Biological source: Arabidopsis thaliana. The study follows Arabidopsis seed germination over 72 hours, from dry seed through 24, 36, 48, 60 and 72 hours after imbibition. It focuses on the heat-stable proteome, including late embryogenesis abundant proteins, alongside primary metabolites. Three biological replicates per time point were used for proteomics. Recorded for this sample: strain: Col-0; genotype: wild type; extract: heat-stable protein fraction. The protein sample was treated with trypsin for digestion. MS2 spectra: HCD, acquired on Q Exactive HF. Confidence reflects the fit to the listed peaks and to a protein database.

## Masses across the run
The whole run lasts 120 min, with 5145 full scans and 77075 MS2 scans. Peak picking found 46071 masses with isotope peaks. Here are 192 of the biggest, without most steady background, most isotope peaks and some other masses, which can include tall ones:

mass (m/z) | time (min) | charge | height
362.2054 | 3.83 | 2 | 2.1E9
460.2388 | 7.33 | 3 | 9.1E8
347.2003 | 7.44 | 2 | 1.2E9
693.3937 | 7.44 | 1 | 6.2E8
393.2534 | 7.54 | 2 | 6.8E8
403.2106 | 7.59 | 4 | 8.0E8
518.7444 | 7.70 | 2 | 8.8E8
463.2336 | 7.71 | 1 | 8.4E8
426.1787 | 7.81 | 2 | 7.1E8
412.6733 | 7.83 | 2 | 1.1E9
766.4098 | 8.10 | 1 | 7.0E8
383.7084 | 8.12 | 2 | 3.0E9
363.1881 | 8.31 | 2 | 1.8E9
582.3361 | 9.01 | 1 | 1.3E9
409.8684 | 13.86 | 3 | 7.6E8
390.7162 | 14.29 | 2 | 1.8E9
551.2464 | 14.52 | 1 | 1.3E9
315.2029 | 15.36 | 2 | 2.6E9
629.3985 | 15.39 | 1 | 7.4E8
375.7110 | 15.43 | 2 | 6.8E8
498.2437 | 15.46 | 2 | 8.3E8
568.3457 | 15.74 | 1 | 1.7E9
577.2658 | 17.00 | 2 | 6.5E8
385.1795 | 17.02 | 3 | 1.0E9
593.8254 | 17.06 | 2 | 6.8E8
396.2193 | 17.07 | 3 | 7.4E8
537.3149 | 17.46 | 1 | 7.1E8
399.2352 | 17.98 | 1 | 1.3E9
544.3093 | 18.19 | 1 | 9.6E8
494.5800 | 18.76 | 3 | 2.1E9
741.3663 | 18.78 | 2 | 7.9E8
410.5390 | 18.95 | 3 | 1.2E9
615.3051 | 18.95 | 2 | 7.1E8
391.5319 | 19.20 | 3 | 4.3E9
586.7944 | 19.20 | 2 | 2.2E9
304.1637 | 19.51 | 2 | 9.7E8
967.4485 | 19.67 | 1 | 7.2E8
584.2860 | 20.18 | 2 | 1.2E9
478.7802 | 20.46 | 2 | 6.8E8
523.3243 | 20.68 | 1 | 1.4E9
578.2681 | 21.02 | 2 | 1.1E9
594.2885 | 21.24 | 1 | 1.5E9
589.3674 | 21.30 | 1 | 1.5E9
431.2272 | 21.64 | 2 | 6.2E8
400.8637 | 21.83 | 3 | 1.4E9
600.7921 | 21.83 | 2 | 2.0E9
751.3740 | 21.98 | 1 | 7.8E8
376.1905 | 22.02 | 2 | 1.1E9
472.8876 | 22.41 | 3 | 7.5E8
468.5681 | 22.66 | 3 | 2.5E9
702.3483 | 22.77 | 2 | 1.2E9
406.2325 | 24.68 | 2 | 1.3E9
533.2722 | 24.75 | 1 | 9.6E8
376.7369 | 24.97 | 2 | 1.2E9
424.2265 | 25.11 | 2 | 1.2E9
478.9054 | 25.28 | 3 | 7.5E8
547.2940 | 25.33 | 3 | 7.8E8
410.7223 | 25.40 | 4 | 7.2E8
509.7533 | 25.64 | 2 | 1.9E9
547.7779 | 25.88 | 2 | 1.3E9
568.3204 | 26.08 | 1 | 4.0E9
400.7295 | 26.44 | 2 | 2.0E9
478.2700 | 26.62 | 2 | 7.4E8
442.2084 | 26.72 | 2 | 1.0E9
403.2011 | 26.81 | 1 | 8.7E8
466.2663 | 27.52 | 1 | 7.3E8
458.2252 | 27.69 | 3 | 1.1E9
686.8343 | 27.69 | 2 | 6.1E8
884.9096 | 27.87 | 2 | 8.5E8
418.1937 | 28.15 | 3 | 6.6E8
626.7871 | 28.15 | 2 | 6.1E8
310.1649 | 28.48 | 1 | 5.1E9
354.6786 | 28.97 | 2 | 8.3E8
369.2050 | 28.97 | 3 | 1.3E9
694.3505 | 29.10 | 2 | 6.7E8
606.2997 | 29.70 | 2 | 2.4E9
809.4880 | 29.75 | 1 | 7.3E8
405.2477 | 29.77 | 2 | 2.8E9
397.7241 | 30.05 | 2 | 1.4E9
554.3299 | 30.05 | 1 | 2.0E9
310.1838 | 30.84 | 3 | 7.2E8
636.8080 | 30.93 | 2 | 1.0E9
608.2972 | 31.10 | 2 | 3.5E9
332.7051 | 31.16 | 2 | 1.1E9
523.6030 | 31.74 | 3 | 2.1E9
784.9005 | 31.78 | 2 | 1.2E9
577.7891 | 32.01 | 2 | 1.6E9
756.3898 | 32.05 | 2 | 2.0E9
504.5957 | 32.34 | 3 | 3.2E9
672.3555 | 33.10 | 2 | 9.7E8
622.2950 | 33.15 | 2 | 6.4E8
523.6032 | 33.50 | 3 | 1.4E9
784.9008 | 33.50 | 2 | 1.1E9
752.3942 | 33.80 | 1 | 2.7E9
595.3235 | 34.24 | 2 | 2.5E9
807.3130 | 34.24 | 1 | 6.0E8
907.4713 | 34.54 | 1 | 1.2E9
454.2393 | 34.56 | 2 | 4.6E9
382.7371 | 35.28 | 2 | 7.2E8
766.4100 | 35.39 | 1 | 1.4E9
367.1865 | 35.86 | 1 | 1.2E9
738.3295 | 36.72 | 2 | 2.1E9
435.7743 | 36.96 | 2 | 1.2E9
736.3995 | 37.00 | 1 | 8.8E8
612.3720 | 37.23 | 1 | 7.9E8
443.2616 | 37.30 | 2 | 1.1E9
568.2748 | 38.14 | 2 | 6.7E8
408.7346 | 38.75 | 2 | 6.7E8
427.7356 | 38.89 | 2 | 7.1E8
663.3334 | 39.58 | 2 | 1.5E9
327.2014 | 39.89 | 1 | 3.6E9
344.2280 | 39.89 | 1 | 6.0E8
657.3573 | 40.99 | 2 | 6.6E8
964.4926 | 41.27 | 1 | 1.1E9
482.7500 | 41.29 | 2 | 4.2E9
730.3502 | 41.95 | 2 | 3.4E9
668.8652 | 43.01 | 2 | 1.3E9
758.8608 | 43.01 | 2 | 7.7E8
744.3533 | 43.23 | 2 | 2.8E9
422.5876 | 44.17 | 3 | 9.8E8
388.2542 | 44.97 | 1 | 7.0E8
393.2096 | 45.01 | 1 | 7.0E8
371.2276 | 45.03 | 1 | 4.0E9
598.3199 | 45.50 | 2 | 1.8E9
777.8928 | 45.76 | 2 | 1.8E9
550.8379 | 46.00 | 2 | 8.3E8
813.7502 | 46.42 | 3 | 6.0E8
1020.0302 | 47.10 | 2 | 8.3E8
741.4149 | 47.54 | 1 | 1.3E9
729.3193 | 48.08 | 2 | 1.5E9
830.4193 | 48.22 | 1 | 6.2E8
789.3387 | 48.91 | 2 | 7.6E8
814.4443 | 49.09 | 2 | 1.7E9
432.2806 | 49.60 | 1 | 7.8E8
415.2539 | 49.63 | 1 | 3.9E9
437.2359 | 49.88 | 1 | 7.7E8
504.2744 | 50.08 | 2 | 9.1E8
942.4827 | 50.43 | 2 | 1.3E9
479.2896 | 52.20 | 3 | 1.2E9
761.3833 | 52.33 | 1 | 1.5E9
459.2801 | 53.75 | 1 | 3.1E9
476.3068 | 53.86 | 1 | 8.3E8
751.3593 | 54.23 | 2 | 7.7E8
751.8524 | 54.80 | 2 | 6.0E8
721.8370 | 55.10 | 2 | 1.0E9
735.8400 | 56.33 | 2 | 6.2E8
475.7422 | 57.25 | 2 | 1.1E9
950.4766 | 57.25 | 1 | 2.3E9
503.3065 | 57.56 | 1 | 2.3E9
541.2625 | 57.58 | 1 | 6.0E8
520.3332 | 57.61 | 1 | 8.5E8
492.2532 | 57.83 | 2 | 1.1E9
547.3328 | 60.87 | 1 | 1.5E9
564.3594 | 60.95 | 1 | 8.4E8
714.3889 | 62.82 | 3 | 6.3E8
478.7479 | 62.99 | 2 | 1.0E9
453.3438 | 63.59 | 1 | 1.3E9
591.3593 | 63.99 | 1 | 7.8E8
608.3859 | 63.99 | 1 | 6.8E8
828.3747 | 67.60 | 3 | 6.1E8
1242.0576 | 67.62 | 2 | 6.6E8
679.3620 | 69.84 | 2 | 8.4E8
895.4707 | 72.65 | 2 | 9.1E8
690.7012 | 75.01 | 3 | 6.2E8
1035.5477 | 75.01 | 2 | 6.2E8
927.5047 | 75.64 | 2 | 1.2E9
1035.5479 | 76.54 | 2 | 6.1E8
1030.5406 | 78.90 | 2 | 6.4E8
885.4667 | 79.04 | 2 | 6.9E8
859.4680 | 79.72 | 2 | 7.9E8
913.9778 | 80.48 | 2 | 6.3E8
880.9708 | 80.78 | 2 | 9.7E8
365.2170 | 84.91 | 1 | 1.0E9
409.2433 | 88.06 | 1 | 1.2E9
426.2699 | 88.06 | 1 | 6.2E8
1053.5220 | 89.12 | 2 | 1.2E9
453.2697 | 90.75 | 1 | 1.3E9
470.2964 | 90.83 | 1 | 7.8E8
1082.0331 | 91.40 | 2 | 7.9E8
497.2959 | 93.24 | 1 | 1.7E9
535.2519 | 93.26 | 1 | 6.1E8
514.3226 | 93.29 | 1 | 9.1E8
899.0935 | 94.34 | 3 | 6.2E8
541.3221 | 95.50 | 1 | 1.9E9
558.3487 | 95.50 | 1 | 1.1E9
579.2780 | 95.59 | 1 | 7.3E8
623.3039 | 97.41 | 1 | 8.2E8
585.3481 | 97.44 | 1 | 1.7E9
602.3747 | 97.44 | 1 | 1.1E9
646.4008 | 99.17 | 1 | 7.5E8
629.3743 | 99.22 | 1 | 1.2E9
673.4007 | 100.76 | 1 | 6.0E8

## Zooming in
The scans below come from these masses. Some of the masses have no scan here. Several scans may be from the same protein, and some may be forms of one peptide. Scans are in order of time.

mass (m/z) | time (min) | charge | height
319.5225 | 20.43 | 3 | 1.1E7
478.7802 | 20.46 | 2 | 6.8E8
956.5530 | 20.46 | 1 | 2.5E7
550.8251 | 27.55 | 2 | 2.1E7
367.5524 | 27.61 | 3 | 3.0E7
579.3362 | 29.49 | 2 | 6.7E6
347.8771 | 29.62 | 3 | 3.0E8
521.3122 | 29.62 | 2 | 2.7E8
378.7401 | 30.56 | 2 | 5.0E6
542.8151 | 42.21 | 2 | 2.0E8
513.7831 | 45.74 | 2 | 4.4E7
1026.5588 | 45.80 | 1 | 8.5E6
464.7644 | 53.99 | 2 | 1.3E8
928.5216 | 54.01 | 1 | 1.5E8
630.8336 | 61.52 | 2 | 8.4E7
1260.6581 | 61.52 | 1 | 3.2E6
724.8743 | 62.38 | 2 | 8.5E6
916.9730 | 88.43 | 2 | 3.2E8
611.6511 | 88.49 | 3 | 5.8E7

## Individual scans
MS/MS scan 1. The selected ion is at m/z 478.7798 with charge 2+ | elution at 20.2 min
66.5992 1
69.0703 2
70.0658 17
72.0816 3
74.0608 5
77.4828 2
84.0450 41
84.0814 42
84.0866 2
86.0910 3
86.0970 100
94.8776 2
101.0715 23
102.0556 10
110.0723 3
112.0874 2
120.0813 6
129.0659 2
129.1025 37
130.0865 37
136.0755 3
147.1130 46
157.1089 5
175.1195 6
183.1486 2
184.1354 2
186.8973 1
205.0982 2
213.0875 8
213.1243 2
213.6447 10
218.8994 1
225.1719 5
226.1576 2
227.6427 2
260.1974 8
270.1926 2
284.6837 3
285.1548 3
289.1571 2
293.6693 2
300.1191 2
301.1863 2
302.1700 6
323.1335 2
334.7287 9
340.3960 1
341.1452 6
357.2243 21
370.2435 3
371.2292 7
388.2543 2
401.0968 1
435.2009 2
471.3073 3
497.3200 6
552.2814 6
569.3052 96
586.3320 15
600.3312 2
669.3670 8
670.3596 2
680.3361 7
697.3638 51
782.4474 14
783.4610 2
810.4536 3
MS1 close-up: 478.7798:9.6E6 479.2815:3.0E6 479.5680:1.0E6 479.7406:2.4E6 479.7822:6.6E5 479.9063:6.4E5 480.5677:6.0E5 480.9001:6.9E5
Likeliest peptide: RISPDQIK (near certain, 99%)
Annotated peaks: {"y1": 147.1130, "y2": 260.1974, "y3": 388.2543, "y5": 600.3312, "b2": 270.1926, "b3": 357.2243, "b4(2+)": 227.6427, "b5": 569.3052, "b5(2+)": 285.1548, "b6": 697.3638, "b7": 810.4536, "y1-H2O": 129.1025, "y1-NH3": 130.0865, "y3-H2O": 370.2435, "y3-NH3": 371.2292, "y7-H2O": 782.4474, "b5-NH3": 552.2814, "b6-NH3": 680.3361, "a6": 669.3670, "int. PD": 213.0875, "int. SPD": 300.1191, "int. PDQ": 341.1452, "P immonium": 70.0658, "Q-NH3 immonium": 84.0450, "K-NH3 immonium": 84.0814, "L/I immonium": 86.0970, "Q immonium": 101.0715, "R-NH3 immonium": 112.0874}

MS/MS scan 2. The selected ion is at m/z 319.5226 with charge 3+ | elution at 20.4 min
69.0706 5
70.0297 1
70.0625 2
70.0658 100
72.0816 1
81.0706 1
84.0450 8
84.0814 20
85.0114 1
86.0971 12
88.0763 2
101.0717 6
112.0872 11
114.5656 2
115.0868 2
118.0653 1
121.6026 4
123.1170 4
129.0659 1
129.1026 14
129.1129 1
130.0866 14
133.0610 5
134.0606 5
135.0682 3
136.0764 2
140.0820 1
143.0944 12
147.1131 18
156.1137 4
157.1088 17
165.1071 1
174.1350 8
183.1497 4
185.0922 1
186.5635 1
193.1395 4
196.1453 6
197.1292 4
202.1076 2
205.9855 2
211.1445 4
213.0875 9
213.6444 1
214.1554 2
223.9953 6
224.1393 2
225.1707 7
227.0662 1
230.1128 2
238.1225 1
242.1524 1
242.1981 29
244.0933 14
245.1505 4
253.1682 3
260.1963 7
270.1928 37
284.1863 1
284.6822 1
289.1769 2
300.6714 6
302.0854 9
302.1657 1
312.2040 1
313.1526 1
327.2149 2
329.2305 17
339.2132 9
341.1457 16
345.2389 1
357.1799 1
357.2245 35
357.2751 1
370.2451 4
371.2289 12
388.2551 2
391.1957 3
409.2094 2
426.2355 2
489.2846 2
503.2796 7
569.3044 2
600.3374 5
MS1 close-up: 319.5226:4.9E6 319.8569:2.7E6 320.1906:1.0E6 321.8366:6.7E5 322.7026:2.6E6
The same neutral mass as scan 1, at another charge and at about the same time. The peaks in common include scan 1's b2, b3, b5, y1, y2, y3 and y5.
Likeliest peptide: RISPDQIK (near certain, 99%)
Annotated peaks: {"y1": 147.1131, "y2": 260.1963, "y3": 388.2551, "y4": 503.2796, "y5": 600.3374, "y5(2+)": 300.6714, "b2": 270.1928, "b3": 357.2245, "b5": 569.3044, "y1-H2O": 129.1026, "y1-NH3": 130.0866, "y3-H2O": 370.2451, "y3-NH3": 371.2289, "b2-NH3": 253.1682, "b3-H2O": 339.2132, "a1": 129.1129, "a2": 242.1981, "a3": 329.2305, "int. SP": 185.0922, "int. PD": 213.0875, "int. QI-CO": 214.1554, "int. QI": 242.1524, "int. DQ": 244.0933, "int. PDQ": 341.1457, "int. DQI": 357.1799, "P immonium": 70.0658, "Q-NH3 immonium": 84.0450, "K-NH3 immonium": 84.0814, "L/I immonium": 86.0971, "Q immonium": 101.0717, "R-NH3 immonium": 112.0872}

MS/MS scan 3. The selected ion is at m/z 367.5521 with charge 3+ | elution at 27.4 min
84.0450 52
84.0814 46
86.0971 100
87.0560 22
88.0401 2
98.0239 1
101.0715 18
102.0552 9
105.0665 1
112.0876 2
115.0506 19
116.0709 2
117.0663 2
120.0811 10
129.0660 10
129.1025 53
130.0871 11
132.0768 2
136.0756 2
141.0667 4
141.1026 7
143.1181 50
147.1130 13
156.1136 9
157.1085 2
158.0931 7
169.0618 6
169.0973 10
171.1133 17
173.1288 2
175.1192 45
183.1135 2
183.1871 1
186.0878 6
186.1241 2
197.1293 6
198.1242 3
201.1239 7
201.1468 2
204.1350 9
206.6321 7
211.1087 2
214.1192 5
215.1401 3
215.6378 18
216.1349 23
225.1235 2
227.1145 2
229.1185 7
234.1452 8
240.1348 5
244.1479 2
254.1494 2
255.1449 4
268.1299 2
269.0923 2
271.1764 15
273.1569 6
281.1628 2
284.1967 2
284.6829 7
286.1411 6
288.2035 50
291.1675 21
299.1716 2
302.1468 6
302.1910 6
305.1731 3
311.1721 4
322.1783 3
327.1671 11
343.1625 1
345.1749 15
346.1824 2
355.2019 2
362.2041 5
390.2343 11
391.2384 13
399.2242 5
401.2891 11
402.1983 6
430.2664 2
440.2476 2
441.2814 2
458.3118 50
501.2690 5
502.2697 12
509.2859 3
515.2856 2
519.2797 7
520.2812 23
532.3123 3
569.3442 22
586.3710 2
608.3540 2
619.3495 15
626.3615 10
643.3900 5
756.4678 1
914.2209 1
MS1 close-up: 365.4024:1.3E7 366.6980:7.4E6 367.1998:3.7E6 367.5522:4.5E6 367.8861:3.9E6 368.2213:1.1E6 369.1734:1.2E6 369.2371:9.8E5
Likeliest peptide: SKEIGQGIIR (near certain, 99%)
Annotated peaks: {"y1": 175.1192, "y2": 288.2035, "y3": 401.2891, "y3(2+)": 201.1468, "y4": 458.3118, "y5": 586.3710, "y6": 643.3900, "y7": 756.4678, "b2": 216.1349, "b3": 345.1749, "b5": 515.2856, "b6(2+)": 322.1783, "y1-H2O": 157.1085, "y1-NH3": 158.0931, "y2-NH3": 271.1764, "y4-NH3": 441.2814, "y5-NH3": 569.3442, "y6-NH3": 626.3615, "b2-H2O": 198.1242, "b3-H2O": 327.1671, "b4-H2O": 440.2476, "int. GII": 284.1967, "int. IGQ": 299.1716, "E-H2O immonium": 84.0450, "K-NH3 immonium": 84.0814, "L/I immonium": 86.0971, "Q immonium": 101.0715, "E immonium": 102.0552, "R-NH3 immonium": 112.0876}

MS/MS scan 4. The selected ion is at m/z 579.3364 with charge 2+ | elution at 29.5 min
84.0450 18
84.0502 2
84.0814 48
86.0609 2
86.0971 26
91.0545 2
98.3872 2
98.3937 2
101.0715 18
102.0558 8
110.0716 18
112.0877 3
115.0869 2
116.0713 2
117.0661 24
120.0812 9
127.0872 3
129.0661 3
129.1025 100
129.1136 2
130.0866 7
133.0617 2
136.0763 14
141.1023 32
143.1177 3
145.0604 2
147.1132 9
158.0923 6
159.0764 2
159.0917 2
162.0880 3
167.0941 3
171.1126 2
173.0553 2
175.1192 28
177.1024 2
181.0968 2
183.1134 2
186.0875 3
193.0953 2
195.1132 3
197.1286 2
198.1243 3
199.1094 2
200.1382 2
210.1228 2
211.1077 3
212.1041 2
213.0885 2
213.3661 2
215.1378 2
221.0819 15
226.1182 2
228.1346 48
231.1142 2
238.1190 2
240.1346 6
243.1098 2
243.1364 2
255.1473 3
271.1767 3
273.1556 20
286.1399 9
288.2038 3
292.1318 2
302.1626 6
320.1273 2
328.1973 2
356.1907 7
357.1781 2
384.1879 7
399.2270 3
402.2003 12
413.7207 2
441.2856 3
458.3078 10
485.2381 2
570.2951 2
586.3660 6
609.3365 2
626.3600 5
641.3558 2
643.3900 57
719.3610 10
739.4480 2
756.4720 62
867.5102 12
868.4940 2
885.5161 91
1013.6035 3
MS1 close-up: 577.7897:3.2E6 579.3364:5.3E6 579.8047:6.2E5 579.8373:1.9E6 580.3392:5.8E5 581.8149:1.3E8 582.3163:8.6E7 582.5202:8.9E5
Relative to scan 3, the neutral mass is about 57.02 Da heavier. Shared peaks include that scan's y1, y2, y4, y5, y6 and y7. Moved by the same mass: scan 3's b2 to 273.1556, b3 to 402.2003.
Likeliest peptide: [Carbamidomethyl]-SKEIGQGIIR (likely, 75%); alternatively SK[Carbamidomethyl]EIGQGIIR (long shot, 10%)
Too few site-determining ions to place the modification firmly.
Annotated peaks for the first candidate: {"y1": 175.1192, "y2": 288.2038, "y4": 458.3078, "y5": 586.3660, "y6": 643.3900, "y7": 756.4720, "y8": 885.5161, "y9": 1013.6035, "b1": 145.0604, "b2": 273.1556, "b3": 402.2003, "y1-NH3": 158.0923, "y2-NH3": 271.1767, "y4-NH3": 441.2856, "y6-NH3": 626.3600, "y7-NH3": 739.4480, "y8-H2O": 867.5102, "y8-NH3": 868.4940, "b2-H2O": 255.1473, "b3-H2O": 384.1879, "a1": 117.0661, "int. IG-CO": 143.1177, "int. IG": 171.1126, "int. GQ": 186.0875, "int. GQG": 243.1098, "int. IGQG": 356.1907, "E-H2O immonium": 84.0450, "K-NH3 immonium": 84.0814, "L/I immonium": 86.0971, "Q immonium": 101.0715, "E immonium": 102.0558, "R-NH3 immonium": 112.0877, "R immonium": 129.1136}

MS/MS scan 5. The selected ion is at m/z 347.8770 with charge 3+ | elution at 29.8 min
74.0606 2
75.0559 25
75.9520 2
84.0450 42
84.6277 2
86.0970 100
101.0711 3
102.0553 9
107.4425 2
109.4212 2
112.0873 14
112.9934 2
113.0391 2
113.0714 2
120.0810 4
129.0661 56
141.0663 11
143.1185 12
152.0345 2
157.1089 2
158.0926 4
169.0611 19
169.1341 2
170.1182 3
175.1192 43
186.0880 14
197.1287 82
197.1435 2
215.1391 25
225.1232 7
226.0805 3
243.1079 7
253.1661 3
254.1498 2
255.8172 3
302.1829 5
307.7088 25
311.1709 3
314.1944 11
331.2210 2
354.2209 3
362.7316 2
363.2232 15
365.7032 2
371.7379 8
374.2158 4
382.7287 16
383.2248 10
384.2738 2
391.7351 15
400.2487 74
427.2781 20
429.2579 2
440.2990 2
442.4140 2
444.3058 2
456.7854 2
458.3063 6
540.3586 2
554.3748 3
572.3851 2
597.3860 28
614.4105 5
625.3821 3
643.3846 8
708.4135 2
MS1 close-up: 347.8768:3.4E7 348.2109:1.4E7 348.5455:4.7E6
Likeliest peptide: EIGQGIIRR (near certain, 99%)
Annotated peaks: {"y1": 175.1192, "y2": 331.2210, "y3": 444.3058, "y5": 614.4105, "y5(2+)": 307.7088, "y6(2+)": 371.7379, "y7(2+)": 400.2487, "y1-H2O": 157.1089, "y1-NH3": 158.0926, "y2-NH3": 314.1944, "y3-NH3": 427.2781, "y4-NH3": 540.3586, "y5-NH3": 597.3860, "y6-NH3(2+)": 363.2232, "y7-NH3(2+)": 391.7351, "b2-H2O": 225.1232, "a1": 102.0553, "a2": 215.1391, "int. GQ": 186.0880, "int. GQG": 243.1079, "int. GIIR": 440.2990, "E-H2O immonium": 84.0450, "L/I immonium": 86.0970, "Q immonium": 101.0711, "R-NH3 immonium": 112.0873}

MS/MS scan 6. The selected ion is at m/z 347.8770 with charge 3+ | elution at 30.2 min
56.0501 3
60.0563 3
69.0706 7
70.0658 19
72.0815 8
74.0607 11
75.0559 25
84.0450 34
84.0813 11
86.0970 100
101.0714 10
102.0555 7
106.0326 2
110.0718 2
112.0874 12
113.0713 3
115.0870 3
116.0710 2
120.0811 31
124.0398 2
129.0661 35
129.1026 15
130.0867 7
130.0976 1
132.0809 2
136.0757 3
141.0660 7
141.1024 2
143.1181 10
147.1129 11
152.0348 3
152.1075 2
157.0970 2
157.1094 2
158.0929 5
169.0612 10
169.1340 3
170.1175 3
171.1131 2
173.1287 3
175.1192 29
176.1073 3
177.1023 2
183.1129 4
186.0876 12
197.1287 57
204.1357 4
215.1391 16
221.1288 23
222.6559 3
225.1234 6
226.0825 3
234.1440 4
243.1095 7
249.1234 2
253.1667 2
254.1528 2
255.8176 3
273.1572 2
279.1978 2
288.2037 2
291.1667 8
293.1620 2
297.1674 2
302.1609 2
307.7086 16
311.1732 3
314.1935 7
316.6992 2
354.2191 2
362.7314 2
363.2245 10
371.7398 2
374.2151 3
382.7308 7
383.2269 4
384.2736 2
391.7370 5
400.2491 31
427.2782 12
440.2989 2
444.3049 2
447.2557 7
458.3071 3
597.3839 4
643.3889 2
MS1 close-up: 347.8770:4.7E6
The same precursor as scan 5 and at about the same time. Shared peaks include that scan's y1, y3, y5(2+), y6(2+) and y7(2+).
Likeliest peptide: EIGQGIIRR (near certain, 99%)
Annotated peaks: {"y1": 175.1192, "y3": 444.3049, "y3(2+)": 222.6559, "y4(2+)": 279.1978, "y5(2+)": 307.7086, "y6(2+)": 371.7398, "y7(2+)": 400.2491, "y1-H2O": 157.1094, "y1-NH3": 158.0929, "y2-NH3": 314.1935, "y3-NH3": 427.2782, "y5-NH3": 597.3839, "y6-NH3(2+)": 363.2245, "y7-NH3(2+)": 391.7370, "b2-H2O": 225.1234, "a1": 102.0555, "a2": 215.1391, "int. GQG": 243.1095, "int. GIIR": 440.2989, "E-H2O immonium": 84.0450, "L/I immonium": 86.0970, "Q immonium": 101.0714, "R-NH3 immonium": 112.0874}

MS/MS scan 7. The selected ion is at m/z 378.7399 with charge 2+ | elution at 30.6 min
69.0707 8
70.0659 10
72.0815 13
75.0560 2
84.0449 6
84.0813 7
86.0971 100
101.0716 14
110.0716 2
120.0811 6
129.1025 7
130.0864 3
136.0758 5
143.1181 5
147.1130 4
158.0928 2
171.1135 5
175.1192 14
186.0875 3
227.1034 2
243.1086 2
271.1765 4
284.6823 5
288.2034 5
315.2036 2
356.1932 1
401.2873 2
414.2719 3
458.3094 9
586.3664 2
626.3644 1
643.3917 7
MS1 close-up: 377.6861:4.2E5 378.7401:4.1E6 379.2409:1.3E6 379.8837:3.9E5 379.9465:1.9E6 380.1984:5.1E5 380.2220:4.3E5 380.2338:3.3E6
Against scan 3, the neutral mass is about 344.17 Da lighter. Recurring here: scan 3's y1, y2, y3, y4, y5 and y6. Moved by the same mass: that scan's b5 to 171.1135 (b2 here).
Likeliest peptide: IGQGIIR (near certain, 99%)
Annotated peaks: {"y1": 175.1192, "y2": 288.2034, "y3": 401.2873, "y4": 458.3094, "y5": 586.3664, "y6": 643.3917, "b2": 171.1135, "b4": 356.1932, "y1-NH3": 158.0928, "y6-NH3": 626.3644, "a2": 143.1181, "a3": 271.1765, "int. GQ": 186.0875, "int. GQG": 243.1086, "Q-NH3 immonium": 84.0449, "L/I immonium": 86.0971, "Q immonium": 101.0716}

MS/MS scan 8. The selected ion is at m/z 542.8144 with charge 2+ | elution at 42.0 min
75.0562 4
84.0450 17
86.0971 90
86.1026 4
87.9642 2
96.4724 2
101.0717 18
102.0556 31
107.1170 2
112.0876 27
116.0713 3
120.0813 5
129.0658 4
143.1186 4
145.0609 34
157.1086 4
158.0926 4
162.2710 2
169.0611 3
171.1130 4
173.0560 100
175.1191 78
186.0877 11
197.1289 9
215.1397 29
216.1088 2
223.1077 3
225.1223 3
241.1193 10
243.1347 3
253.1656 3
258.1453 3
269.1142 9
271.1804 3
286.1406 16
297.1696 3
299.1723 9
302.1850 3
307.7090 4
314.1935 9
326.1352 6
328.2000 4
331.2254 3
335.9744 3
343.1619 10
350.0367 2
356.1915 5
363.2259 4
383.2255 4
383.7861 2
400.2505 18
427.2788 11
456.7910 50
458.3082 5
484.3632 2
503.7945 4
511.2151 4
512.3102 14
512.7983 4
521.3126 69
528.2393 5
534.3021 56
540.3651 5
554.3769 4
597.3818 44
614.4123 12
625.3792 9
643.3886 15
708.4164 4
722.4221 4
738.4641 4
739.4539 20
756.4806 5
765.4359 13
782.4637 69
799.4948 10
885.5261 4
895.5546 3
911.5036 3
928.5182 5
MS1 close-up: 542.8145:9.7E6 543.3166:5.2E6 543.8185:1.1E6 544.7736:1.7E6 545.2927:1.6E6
Compared with scan 5, this peptide measures about 43.01 Da heavier. Recurring here: that scan's y1, y5, y5(2+) and y7(2+).
Likeliest peptide: [Carbamyl]-EIGQGIIRR (very likely, 90%)
Annotated peaks: {"y1": 175.1191, "y5": 614.4123, "y5(2+)": 307.7090, "y7": 799.4948, "y7(2+)": 400.2505, "y8(2+)": 456.7910, "b1": 173.0560, "b2": 286.1406, "b3": 343.1619, "b5": 528.2393, "y1-H2O": 157.1086, "y1-NH3": 158.0926, "y2-NH3": 314.1935, "y3-NH3": 427.2788, "y4-NH3": 540.3651, "y5-NH3": 597.3818, "y6-NH3(2+)": 363.2259, "y7-NH3": 782.4637, "y8-NH3": 895.5546, "b5-NH3": 511.2151, "a1": 145.0609, "a2": 258.1453, "prec-NH3(2+)": 534.3021, "int. IG-CO": 143.1186, "int. IG": 171.1130, "int. GQ": 186.0877, "int. IGQ": 299.1723, "int. IGQG": 356.1915, "E-H2O immonium": 84.0450, "L/I immonium": 86.0971, "Q immonium": 101.0717, "E immonium": 102.0556, "R-NH3 immonium": 112.0876}

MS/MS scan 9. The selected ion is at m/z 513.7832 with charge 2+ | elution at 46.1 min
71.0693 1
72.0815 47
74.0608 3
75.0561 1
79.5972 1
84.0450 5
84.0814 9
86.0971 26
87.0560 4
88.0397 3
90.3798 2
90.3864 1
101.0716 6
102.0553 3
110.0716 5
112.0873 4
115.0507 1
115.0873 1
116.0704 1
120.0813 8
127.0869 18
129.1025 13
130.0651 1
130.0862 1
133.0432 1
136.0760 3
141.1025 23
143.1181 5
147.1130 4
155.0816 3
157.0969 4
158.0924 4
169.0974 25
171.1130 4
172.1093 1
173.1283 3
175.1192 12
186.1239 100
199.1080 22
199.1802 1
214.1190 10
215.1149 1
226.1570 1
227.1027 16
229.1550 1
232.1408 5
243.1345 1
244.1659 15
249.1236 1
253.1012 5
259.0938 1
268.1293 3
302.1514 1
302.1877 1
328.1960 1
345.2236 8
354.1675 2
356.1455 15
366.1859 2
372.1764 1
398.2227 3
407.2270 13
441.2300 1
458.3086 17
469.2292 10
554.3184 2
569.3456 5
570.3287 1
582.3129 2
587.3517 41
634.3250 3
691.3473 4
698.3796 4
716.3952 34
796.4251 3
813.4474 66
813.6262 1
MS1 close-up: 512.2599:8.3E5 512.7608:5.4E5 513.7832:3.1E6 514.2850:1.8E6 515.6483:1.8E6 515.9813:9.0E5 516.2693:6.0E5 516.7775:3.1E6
Likeliest peptide: NVPEELLGR (near certain, 99%)
Annotated peaks: {"y1": 175.1192, "y2": 232.1408, "y3": 345.2236, "y4": 458.3086, "y5": 587.3517, "y6": 716.3952, "y7": 813.4474, "y7(2+)": 407.2270, "b2": 214.1190, "y1-NH3": 158.0924, "y2-NH3": 215.1149, "y3-NH3": 328.1960, "y5-H2O": 569.3456, "y5-NH3": 570.3287, "y6-H2O": 698.3796, "y7-NH3": 796.4251, "y7-H2O(2+)": 398.2227, "a1": 87.0560, "a2": 186.1239, "int. LG-CO": 143.1181, "int. LG": 171.1130, "int. PE-CO": 199.1080, "int. PE": 227.1027, "int. EL": 243.1345, "int. EE": 259.0938, "int. EEL-H2O": 354.1675, "int. PEE": 356.1455, "int. EEL": 372.1764, "int. PEEL": 469.2292, "int. PEELL": 582.3129, "V immonium": 72.0815, "E-H2O immonium": 84.0450, "L/I immonium": 86.0971, "E immonium": 102.0553, "R-NH3 immonium": 112.0873}

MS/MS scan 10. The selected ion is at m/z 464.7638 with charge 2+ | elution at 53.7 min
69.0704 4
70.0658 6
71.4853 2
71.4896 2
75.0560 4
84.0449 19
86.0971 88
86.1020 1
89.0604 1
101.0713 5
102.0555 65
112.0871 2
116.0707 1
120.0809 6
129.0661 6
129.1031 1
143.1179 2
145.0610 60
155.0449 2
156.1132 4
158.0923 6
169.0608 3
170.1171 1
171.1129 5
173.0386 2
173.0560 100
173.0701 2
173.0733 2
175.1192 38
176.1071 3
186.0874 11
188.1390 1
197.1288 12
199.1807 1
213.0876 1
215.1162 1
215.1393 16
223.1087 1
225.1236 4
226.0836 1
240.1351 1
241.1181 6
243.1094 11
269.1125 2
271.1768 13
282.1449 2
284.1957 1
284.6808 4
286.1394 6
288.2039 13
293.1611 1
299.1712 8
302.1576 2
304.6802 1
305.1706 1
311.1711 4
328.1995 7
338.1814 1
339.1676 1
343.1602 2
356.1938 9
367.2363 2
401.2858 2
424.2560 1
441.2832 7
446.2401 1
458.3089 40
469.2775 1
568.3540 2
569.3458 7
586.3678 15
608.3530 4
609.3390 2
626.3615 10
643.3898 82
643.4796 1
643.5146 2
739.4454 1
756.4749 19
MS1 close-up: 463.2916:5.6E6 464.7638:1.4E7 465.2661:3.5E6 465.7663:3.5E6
Compared with scan 8, the neutral mass is about 156.10 Da lighter. Shared peaks include that scan's b1, b2, b3 and y1. Moved by the same mass: scan 8's y5 to 458.3089 (y4 here), y7 to 643.3898 (y6 here).
Likeliest peptide: [Carbamyl]-EIGQGIIR (very likely, 90%)
Annotated peaks: {"y1": 175.1192, "y2": 288.2039, "y3": 401.2858, "y4": 458.3089, "y5": 586.3678, "y6": 643.3898, "y7": 756.4749, "b1": 173.0560, "b2": 286.1394, "b3": 343.1602, "y1-NH3": 158.0923, "y2-NH3": 271.1768, "y4-NH3": 441.2832, "y5-NH3": 569.3458, "y6-NH3": 626.3615, "y7-NH3": 739.4454, "a1": 145.0610, "int. IG-CO": 143.1179, "int. IG": 171.1129, "int. GQ": 186.0874, "int. GQG": 243.1094, "int. GII": 284.1957, "int. IGQ": 299.1712, "int. IGQG": 356.1938, "E-H2O immonium": 84.0449, "L/I immonium": 86.0971, "Q immonium": 101.0713, "E immonium": 102.0555, "R-NH3 immonium": 112.0871}

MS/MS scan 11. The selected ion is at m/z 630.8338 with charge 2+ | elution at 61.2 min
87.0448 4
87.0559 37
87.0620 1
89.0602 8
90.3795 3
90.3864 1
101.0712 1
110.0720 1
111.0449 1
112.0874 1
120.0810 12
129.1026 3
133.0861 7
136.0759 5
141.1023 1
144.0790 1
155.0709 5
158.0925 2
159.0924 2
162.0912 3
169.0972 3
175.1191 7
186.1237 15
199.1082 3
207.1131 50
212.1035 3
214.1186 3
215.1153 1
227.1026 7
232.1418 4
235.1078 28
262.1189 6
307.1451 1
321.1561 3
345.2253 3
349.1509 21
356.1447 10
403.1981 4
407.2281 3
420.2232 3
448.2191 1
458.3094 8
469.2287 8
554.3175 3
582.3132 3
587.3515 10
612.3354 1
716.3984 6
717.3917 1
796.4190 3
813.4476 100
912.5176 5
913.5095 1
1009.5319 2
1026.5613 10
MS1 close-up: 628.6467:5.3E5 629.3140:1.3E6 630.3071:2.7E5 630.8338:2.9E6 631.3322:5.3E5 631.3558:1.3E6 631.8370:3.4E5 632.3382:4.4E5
Compared with scan 9, the neutral mass is about 234.10 Da heavier. Recurring here: scan 9's y1, y2, y3, y4, y5, y6, y7 and y7(2+). Moved by the same mass: scan 9's b2 to 448.2191 (b4 here).
Likeliest peptide: SFNVPEELLGR (near certain, 99%)
Annotated peaks: {"y1": 175.1191, "y2": 232.1418, "y3": 345.2253, "y4": 458.3094, "y5": 587.3515, "y6": 716.3984, "y7": 813.4476, "y7(2+)": 407.2281, "y8": 912.5176, "y9": 1026.5613, "b2": 235.1078, "b3": 349.1509, "b4": 448.2191, "y1-NH3": 158.0925, "y2-NH3": 215.1153, "y7-NH3": 796.4190, "y9-NH3": 1009.5319, "a2": 207.1131, "a3": 321.1561, "a4": 420.2232, "int. NV-CO": 186.1237, "int. PE-CO": 199.1082, "int. NV": 214.1186, "int. PE": 227.1026, "int. FN": 262.1189, "int. PEE": 356.1447, "int. PEEL": 469.2287, "int. PEELL": 582.3132, "N immonium": 87.0559, "R-NH3 immonium": 112.0874, "F immonium": 120.0810}

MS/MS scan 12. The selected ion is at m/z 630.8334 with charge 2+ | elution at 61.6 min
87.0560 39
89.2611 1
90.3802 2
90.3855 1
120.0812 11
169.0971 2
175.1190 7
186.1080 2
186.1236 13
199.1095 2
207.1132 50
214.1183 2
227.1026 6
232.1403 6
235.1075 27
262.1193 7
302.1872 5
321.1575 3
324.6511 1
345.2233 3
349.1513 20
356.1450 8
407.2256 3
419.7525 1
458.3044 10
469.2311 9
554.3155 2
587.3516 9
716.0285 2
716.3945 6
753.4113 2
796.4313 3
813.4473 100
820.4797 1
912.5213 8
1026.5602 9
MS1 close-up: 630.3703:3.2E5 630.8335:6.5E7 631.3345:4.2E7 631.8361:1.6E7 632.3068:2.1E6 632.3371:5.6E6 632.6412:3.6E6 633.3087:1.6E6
The same precursor as scan 11 and at about the same time. Recurring here: that scan's y3, y4, y5, y6, y7, y7(2+), y8 and y9.
Likeliest peptide: SFNVPEELLGR (near certain, 99%)
Annotated peaks: {"y1": 175.1190, "y2": 232.1403, "y3": 345.2233, "y4": 458.3044, "y5": 587.3516, "y6": 716.3945, "y7": 813.4473, "y7(2+)": 407.2256, "y8": 912.5213, "y9": 1026.5602, "b2": 235.1075, "b3": 349.1513, "a2": 207.1132, "a3": 321.1575, "int. NV-CO": 186.1236, "int. PE-CO": 199.1095, "int. NV": 214.1183, "int. PE": 227.1026, "int. FN": 262.1193, "int. PEE": 356.1450, "int. PEEL": 469.2311, "N immonium": 87.0560, "F immonium": 120.0812}

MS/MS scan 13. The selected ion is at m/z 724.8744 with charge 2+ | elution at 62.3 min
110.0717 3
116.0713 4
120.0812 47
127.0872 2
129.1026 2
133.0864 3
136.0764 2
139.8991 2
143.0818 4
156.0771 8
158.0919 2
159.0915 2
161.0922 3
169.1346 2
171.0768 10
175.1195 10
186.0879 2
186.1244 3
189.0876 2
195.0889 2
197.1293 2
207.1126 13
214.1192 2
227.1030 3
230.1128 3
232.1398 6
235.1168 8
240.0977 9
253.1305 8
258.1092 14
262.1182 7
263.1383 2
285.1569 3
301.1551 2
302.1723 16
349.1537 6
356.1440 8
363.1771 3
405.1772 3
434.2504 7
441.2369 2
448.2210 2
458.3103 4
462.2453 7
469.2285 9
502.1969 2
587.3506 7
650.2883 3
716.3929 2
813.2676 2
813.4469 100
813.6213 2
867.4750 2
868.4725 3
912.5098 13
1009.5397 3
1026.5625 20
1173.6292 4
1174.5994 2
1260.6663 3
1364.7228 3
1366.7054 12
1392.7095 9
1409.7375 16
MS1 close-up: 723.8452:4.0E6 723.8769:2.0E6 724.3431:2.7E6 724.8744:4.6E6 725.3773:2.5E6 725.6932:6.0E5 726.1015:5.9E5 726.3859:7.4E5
Compared with scan 11, this peptide measures about 188.08 Da heavier. The peaks in common include scan 11's y1, y2, y4, y5, y6, y7, y8 and y9.
Likeliest peptide: STSFNVPEELLGR (near certain, 99%)
Annotated peaks: {"y1": 175.1195, "y2": 232.1398, "y4": 458.3103, "y5": 587.3506, "y6": 716.3929, "y7": 813.4469, "y8": 912.5098, "y9": 1026.5625, "y10": 1173.6292, "y11": 1260.6663, "b2": 189.0876, "y1-NH3": 158.0919, "y9-NH3": 1009.5397, "b2-H2O": 171.0768, "b3-H2O": 258.1092, "b4-H2O": 405.1772, "a2": 161.0922, "int. VP-CO": 169.1346, "int. NV-CO": 186.1244, "int. VP": 197.1293, "int. NV": 214.1192, "int. PE": 227.1030, "int. FN": 262.1182, "int. SFN": 349.1537, "int. PEE": 356.1440, "int. SFNV": 448.2210, "int. PEEL": 469.2285, "F immonium": 120.0812}

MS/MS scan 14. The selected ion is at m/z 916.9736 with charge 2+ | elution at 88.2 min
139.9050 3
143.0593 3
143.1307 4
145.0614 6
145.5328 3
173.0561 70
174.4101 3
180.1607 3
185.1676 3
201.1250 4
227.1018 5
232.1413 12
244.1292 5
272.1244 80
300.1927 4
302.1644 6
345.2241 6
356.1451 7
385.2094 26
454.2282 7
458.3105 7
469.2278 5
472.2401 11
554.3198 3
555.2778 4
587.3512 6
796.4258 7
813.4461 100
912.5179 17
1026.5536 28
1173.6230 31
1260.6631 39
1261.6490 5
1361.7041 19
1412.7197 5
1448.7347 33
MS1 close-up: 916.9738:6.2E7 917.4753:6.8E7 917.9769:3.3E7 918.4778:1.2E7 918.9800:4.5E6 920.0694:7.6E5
Compared with scan 13, the neutral mass is about 384.20 Da heavier. Shared peaks include that scan's y2, y4, y5, y7, y8, y9, y10 and y11.
Likeliest peptide: [Carbamyl]-EVLSTSFNVPEELLGR (very likely, 90%)
Annotated peaks: {"y2": 232.1413, "y3": 345.2241, "y4": 458.3105, "y5": 587.3512, "y7": 813.4461, "y8": 912.5179, "y9": 1026.5536, "y10": 1173.6230, "y11": 1260.6631, "y12": 1361.7041, "y13": 1448.7347, "b1": 173.0561, "b2": 272.1244, "b3": 385.2094, "b4": 472.2401, "y7-NH3": 796.4258, "b4-H2O": 454.2282, "b5-H2O": 555.2778, "a1": 145.0614, "a2": 244.1292, "int. LS": 201.1250, "int. PE": 227.1018, "int. VLS": 300.1927, "int. PEE": 356.1451, "int. PEEL": 469.2278}

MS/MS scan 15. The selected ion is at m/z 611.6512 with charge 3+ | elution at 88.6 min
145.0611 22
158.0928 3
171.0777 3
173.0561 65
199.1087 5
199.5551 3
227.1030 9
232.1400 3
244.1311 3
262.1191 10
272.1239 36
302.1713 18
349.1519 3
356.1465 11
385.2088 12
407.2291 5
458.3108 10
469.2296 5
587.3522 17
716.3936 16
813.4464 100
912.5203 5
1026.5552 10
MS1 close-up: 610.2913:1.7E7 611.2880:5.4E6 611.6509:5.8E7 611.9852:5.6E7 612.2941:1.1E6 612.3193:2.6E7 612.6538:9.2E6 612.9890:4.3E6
The same neutral mass as scan 14, at another charge and at about the same time. The peaks in common include that scan's b2, b3, y2, y4, y5, y7, y8 and y9.
Likeliest peptide: [Carbamyl]-EVLSTSFNVPEELLGR (very likely, 90%)
Annotated peaks: {"y2": 232.1400, "y4": 458.3108, "y5": 587.3522, "y6": 716.3936, "y7": 813.4464, "y7(2+)": 407.2291, "y8": 912.5203, "y9": 1026.5552, "b1": 173.0561, "b2": 272.1239, "b3": 385.2088, "y1-NH3": 158.0928, "a1": 145.0611, "a2": 244.1311, "int. PE-CO": 199.1087, "int. PE": 227.1030, "int. FN": 262.1191, "int. LST": 302.1713, "int. SFN": 349.1519, "int. PEE": 356.1465, "int. PEEL": 469.2296}

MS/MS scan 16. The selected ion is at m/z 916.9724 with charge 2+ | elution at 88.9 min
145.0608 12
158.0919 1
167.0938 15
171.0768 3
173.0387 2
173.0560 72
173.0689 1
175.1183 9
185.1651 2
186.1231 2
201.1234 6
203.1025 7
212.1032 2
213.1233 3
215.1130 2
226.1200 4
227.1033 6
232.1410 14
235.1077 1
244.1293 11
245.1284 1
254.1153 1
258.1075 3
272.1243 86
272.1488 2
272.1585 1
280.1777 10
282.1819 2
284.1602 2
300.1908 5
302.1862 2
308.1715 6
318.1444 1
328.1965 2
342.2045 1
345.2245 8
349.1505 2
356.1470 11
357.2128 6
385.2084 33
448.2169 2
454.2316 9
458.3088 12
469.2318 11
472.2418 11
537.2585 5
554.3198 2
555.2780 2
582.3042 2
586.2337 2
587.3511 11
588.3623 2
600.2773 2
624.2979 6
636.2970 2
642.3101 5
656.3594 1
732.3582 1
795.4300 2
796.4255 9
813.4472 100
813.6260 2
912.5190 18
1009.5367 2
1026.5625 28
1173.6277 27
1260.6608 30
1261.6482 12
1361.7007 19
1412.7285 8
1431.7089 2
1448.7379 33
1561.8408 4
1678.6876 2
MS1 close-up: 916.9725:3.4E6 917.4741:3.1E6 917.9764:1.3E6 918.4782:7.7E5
The same neutral mass as scan 15, in a different charge state and at about the same time. Shared peaks include scan 15's b2, b3, y2, y4, y5, y7, y8 and y9.
Likeliest peptide: [Carbamyl]-EVLSTSFNVPEELLGR (very likely, 90%)
Annotated peaks: {"y1": 175.1183, "y2": 232.1410, "y3": 345.2245, "y4": 458.3088, "y5": 587.3511, "y7": 813.4472, "y8": 912.5190, "y9": 1026.5625, "y10": 1173.6277, "y11": 1260.6608, "y12": 1361.7007, "y13": 1448.7379, "b1": 173.0560, "b2": 272.1243, "b3": 385.2084, "b4": 472.2418, "y1-NH3": 158.0919, "y2-NH3": 215.1130, "y3-NH3": 328.1965, "y7-H2O": 795.4300, "y7-NH3": 796.4255, "y9-NH3": 1009.5367, "y13-NH3": 1431.7089, "b2-H2O": 254.1153, "b4-H2O": 454.2316, "b5-H2O": 555.2780, "b6-H2O": 642.3101, "a1": 145.0608, "a2": 244.1293, "a3": 357.2128, "int. LS": 201.1234, "int. PE": 227.1033, "int. SF": 235.1077, "int. VLS-H2O": 282.1819, "int. VLS": 300.1908, "int. SFN": 349.1505, "int. PEE": 356.1470, "int. SFNV": 448.2169, "int. PEEL": 469.2318}

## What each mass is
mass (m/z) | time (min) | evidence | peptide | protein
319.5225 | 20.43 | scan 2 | RISPDQIK | PAP85
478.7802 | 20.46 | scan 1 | RISPDQIK | PAP85
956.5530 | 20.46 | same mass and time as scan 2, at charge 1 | RISPDQIK | PAP85
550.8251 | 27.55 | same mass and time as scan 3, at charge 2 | SKEIGQGIIR | PAP85
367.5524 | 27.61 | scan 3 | SKEIGQGIIR | PAP85
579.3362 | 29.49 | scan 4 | [Carbamidomethyl]-SKEIGQGIIR (site uncertain) | PAP85
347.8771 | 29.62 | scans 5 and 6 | EIGQGIIRR | PAP85
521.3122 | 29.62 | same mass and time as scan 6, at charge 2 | EIGQGIIRR | PAP85
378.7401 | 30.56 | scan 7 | IGQGIIR | PAP85
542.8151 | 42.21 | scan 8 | [Carbamyl]-EIGQGIIRR | PAP85
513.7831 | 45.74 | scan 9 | NVPEELLGR | PAP85
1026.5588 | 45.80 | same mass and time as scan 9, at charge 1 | NVPEELLGR | PAP85
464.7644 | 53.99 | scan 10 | [Carbamyl]-EIGQGIIR | PAP85
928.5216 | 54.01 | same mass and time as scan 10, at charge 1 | [Carbamyl]-EIGQGIIR | PAP85
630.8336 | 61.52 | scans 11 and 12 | SFNVPEELLGR | PAP85
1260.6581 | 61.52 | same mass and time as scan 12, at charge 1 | SFNVPEELLGR | PAP85
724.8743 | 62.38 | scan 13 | STSFNVPEELLGR | PAP85
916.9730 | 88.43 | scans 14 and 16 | [Carbamyl]-EVLSTSFNVPEELLGR | PAP85
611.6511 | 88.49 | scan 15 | [Carbamyl]-EVLSTSFNVPEELLGR | PAP85

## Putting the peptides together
- Scans 1, 2, 3, 4, 5, 6, 7, 8, 9, 10, 11, 12, 13, 14, 15 and 16: 9 peptides of Vicilin-like seed storage protein At3g22640 (PAP85, Q9LUJ7). These scans cover residues 209-224 and 229-246 of its 486 residues.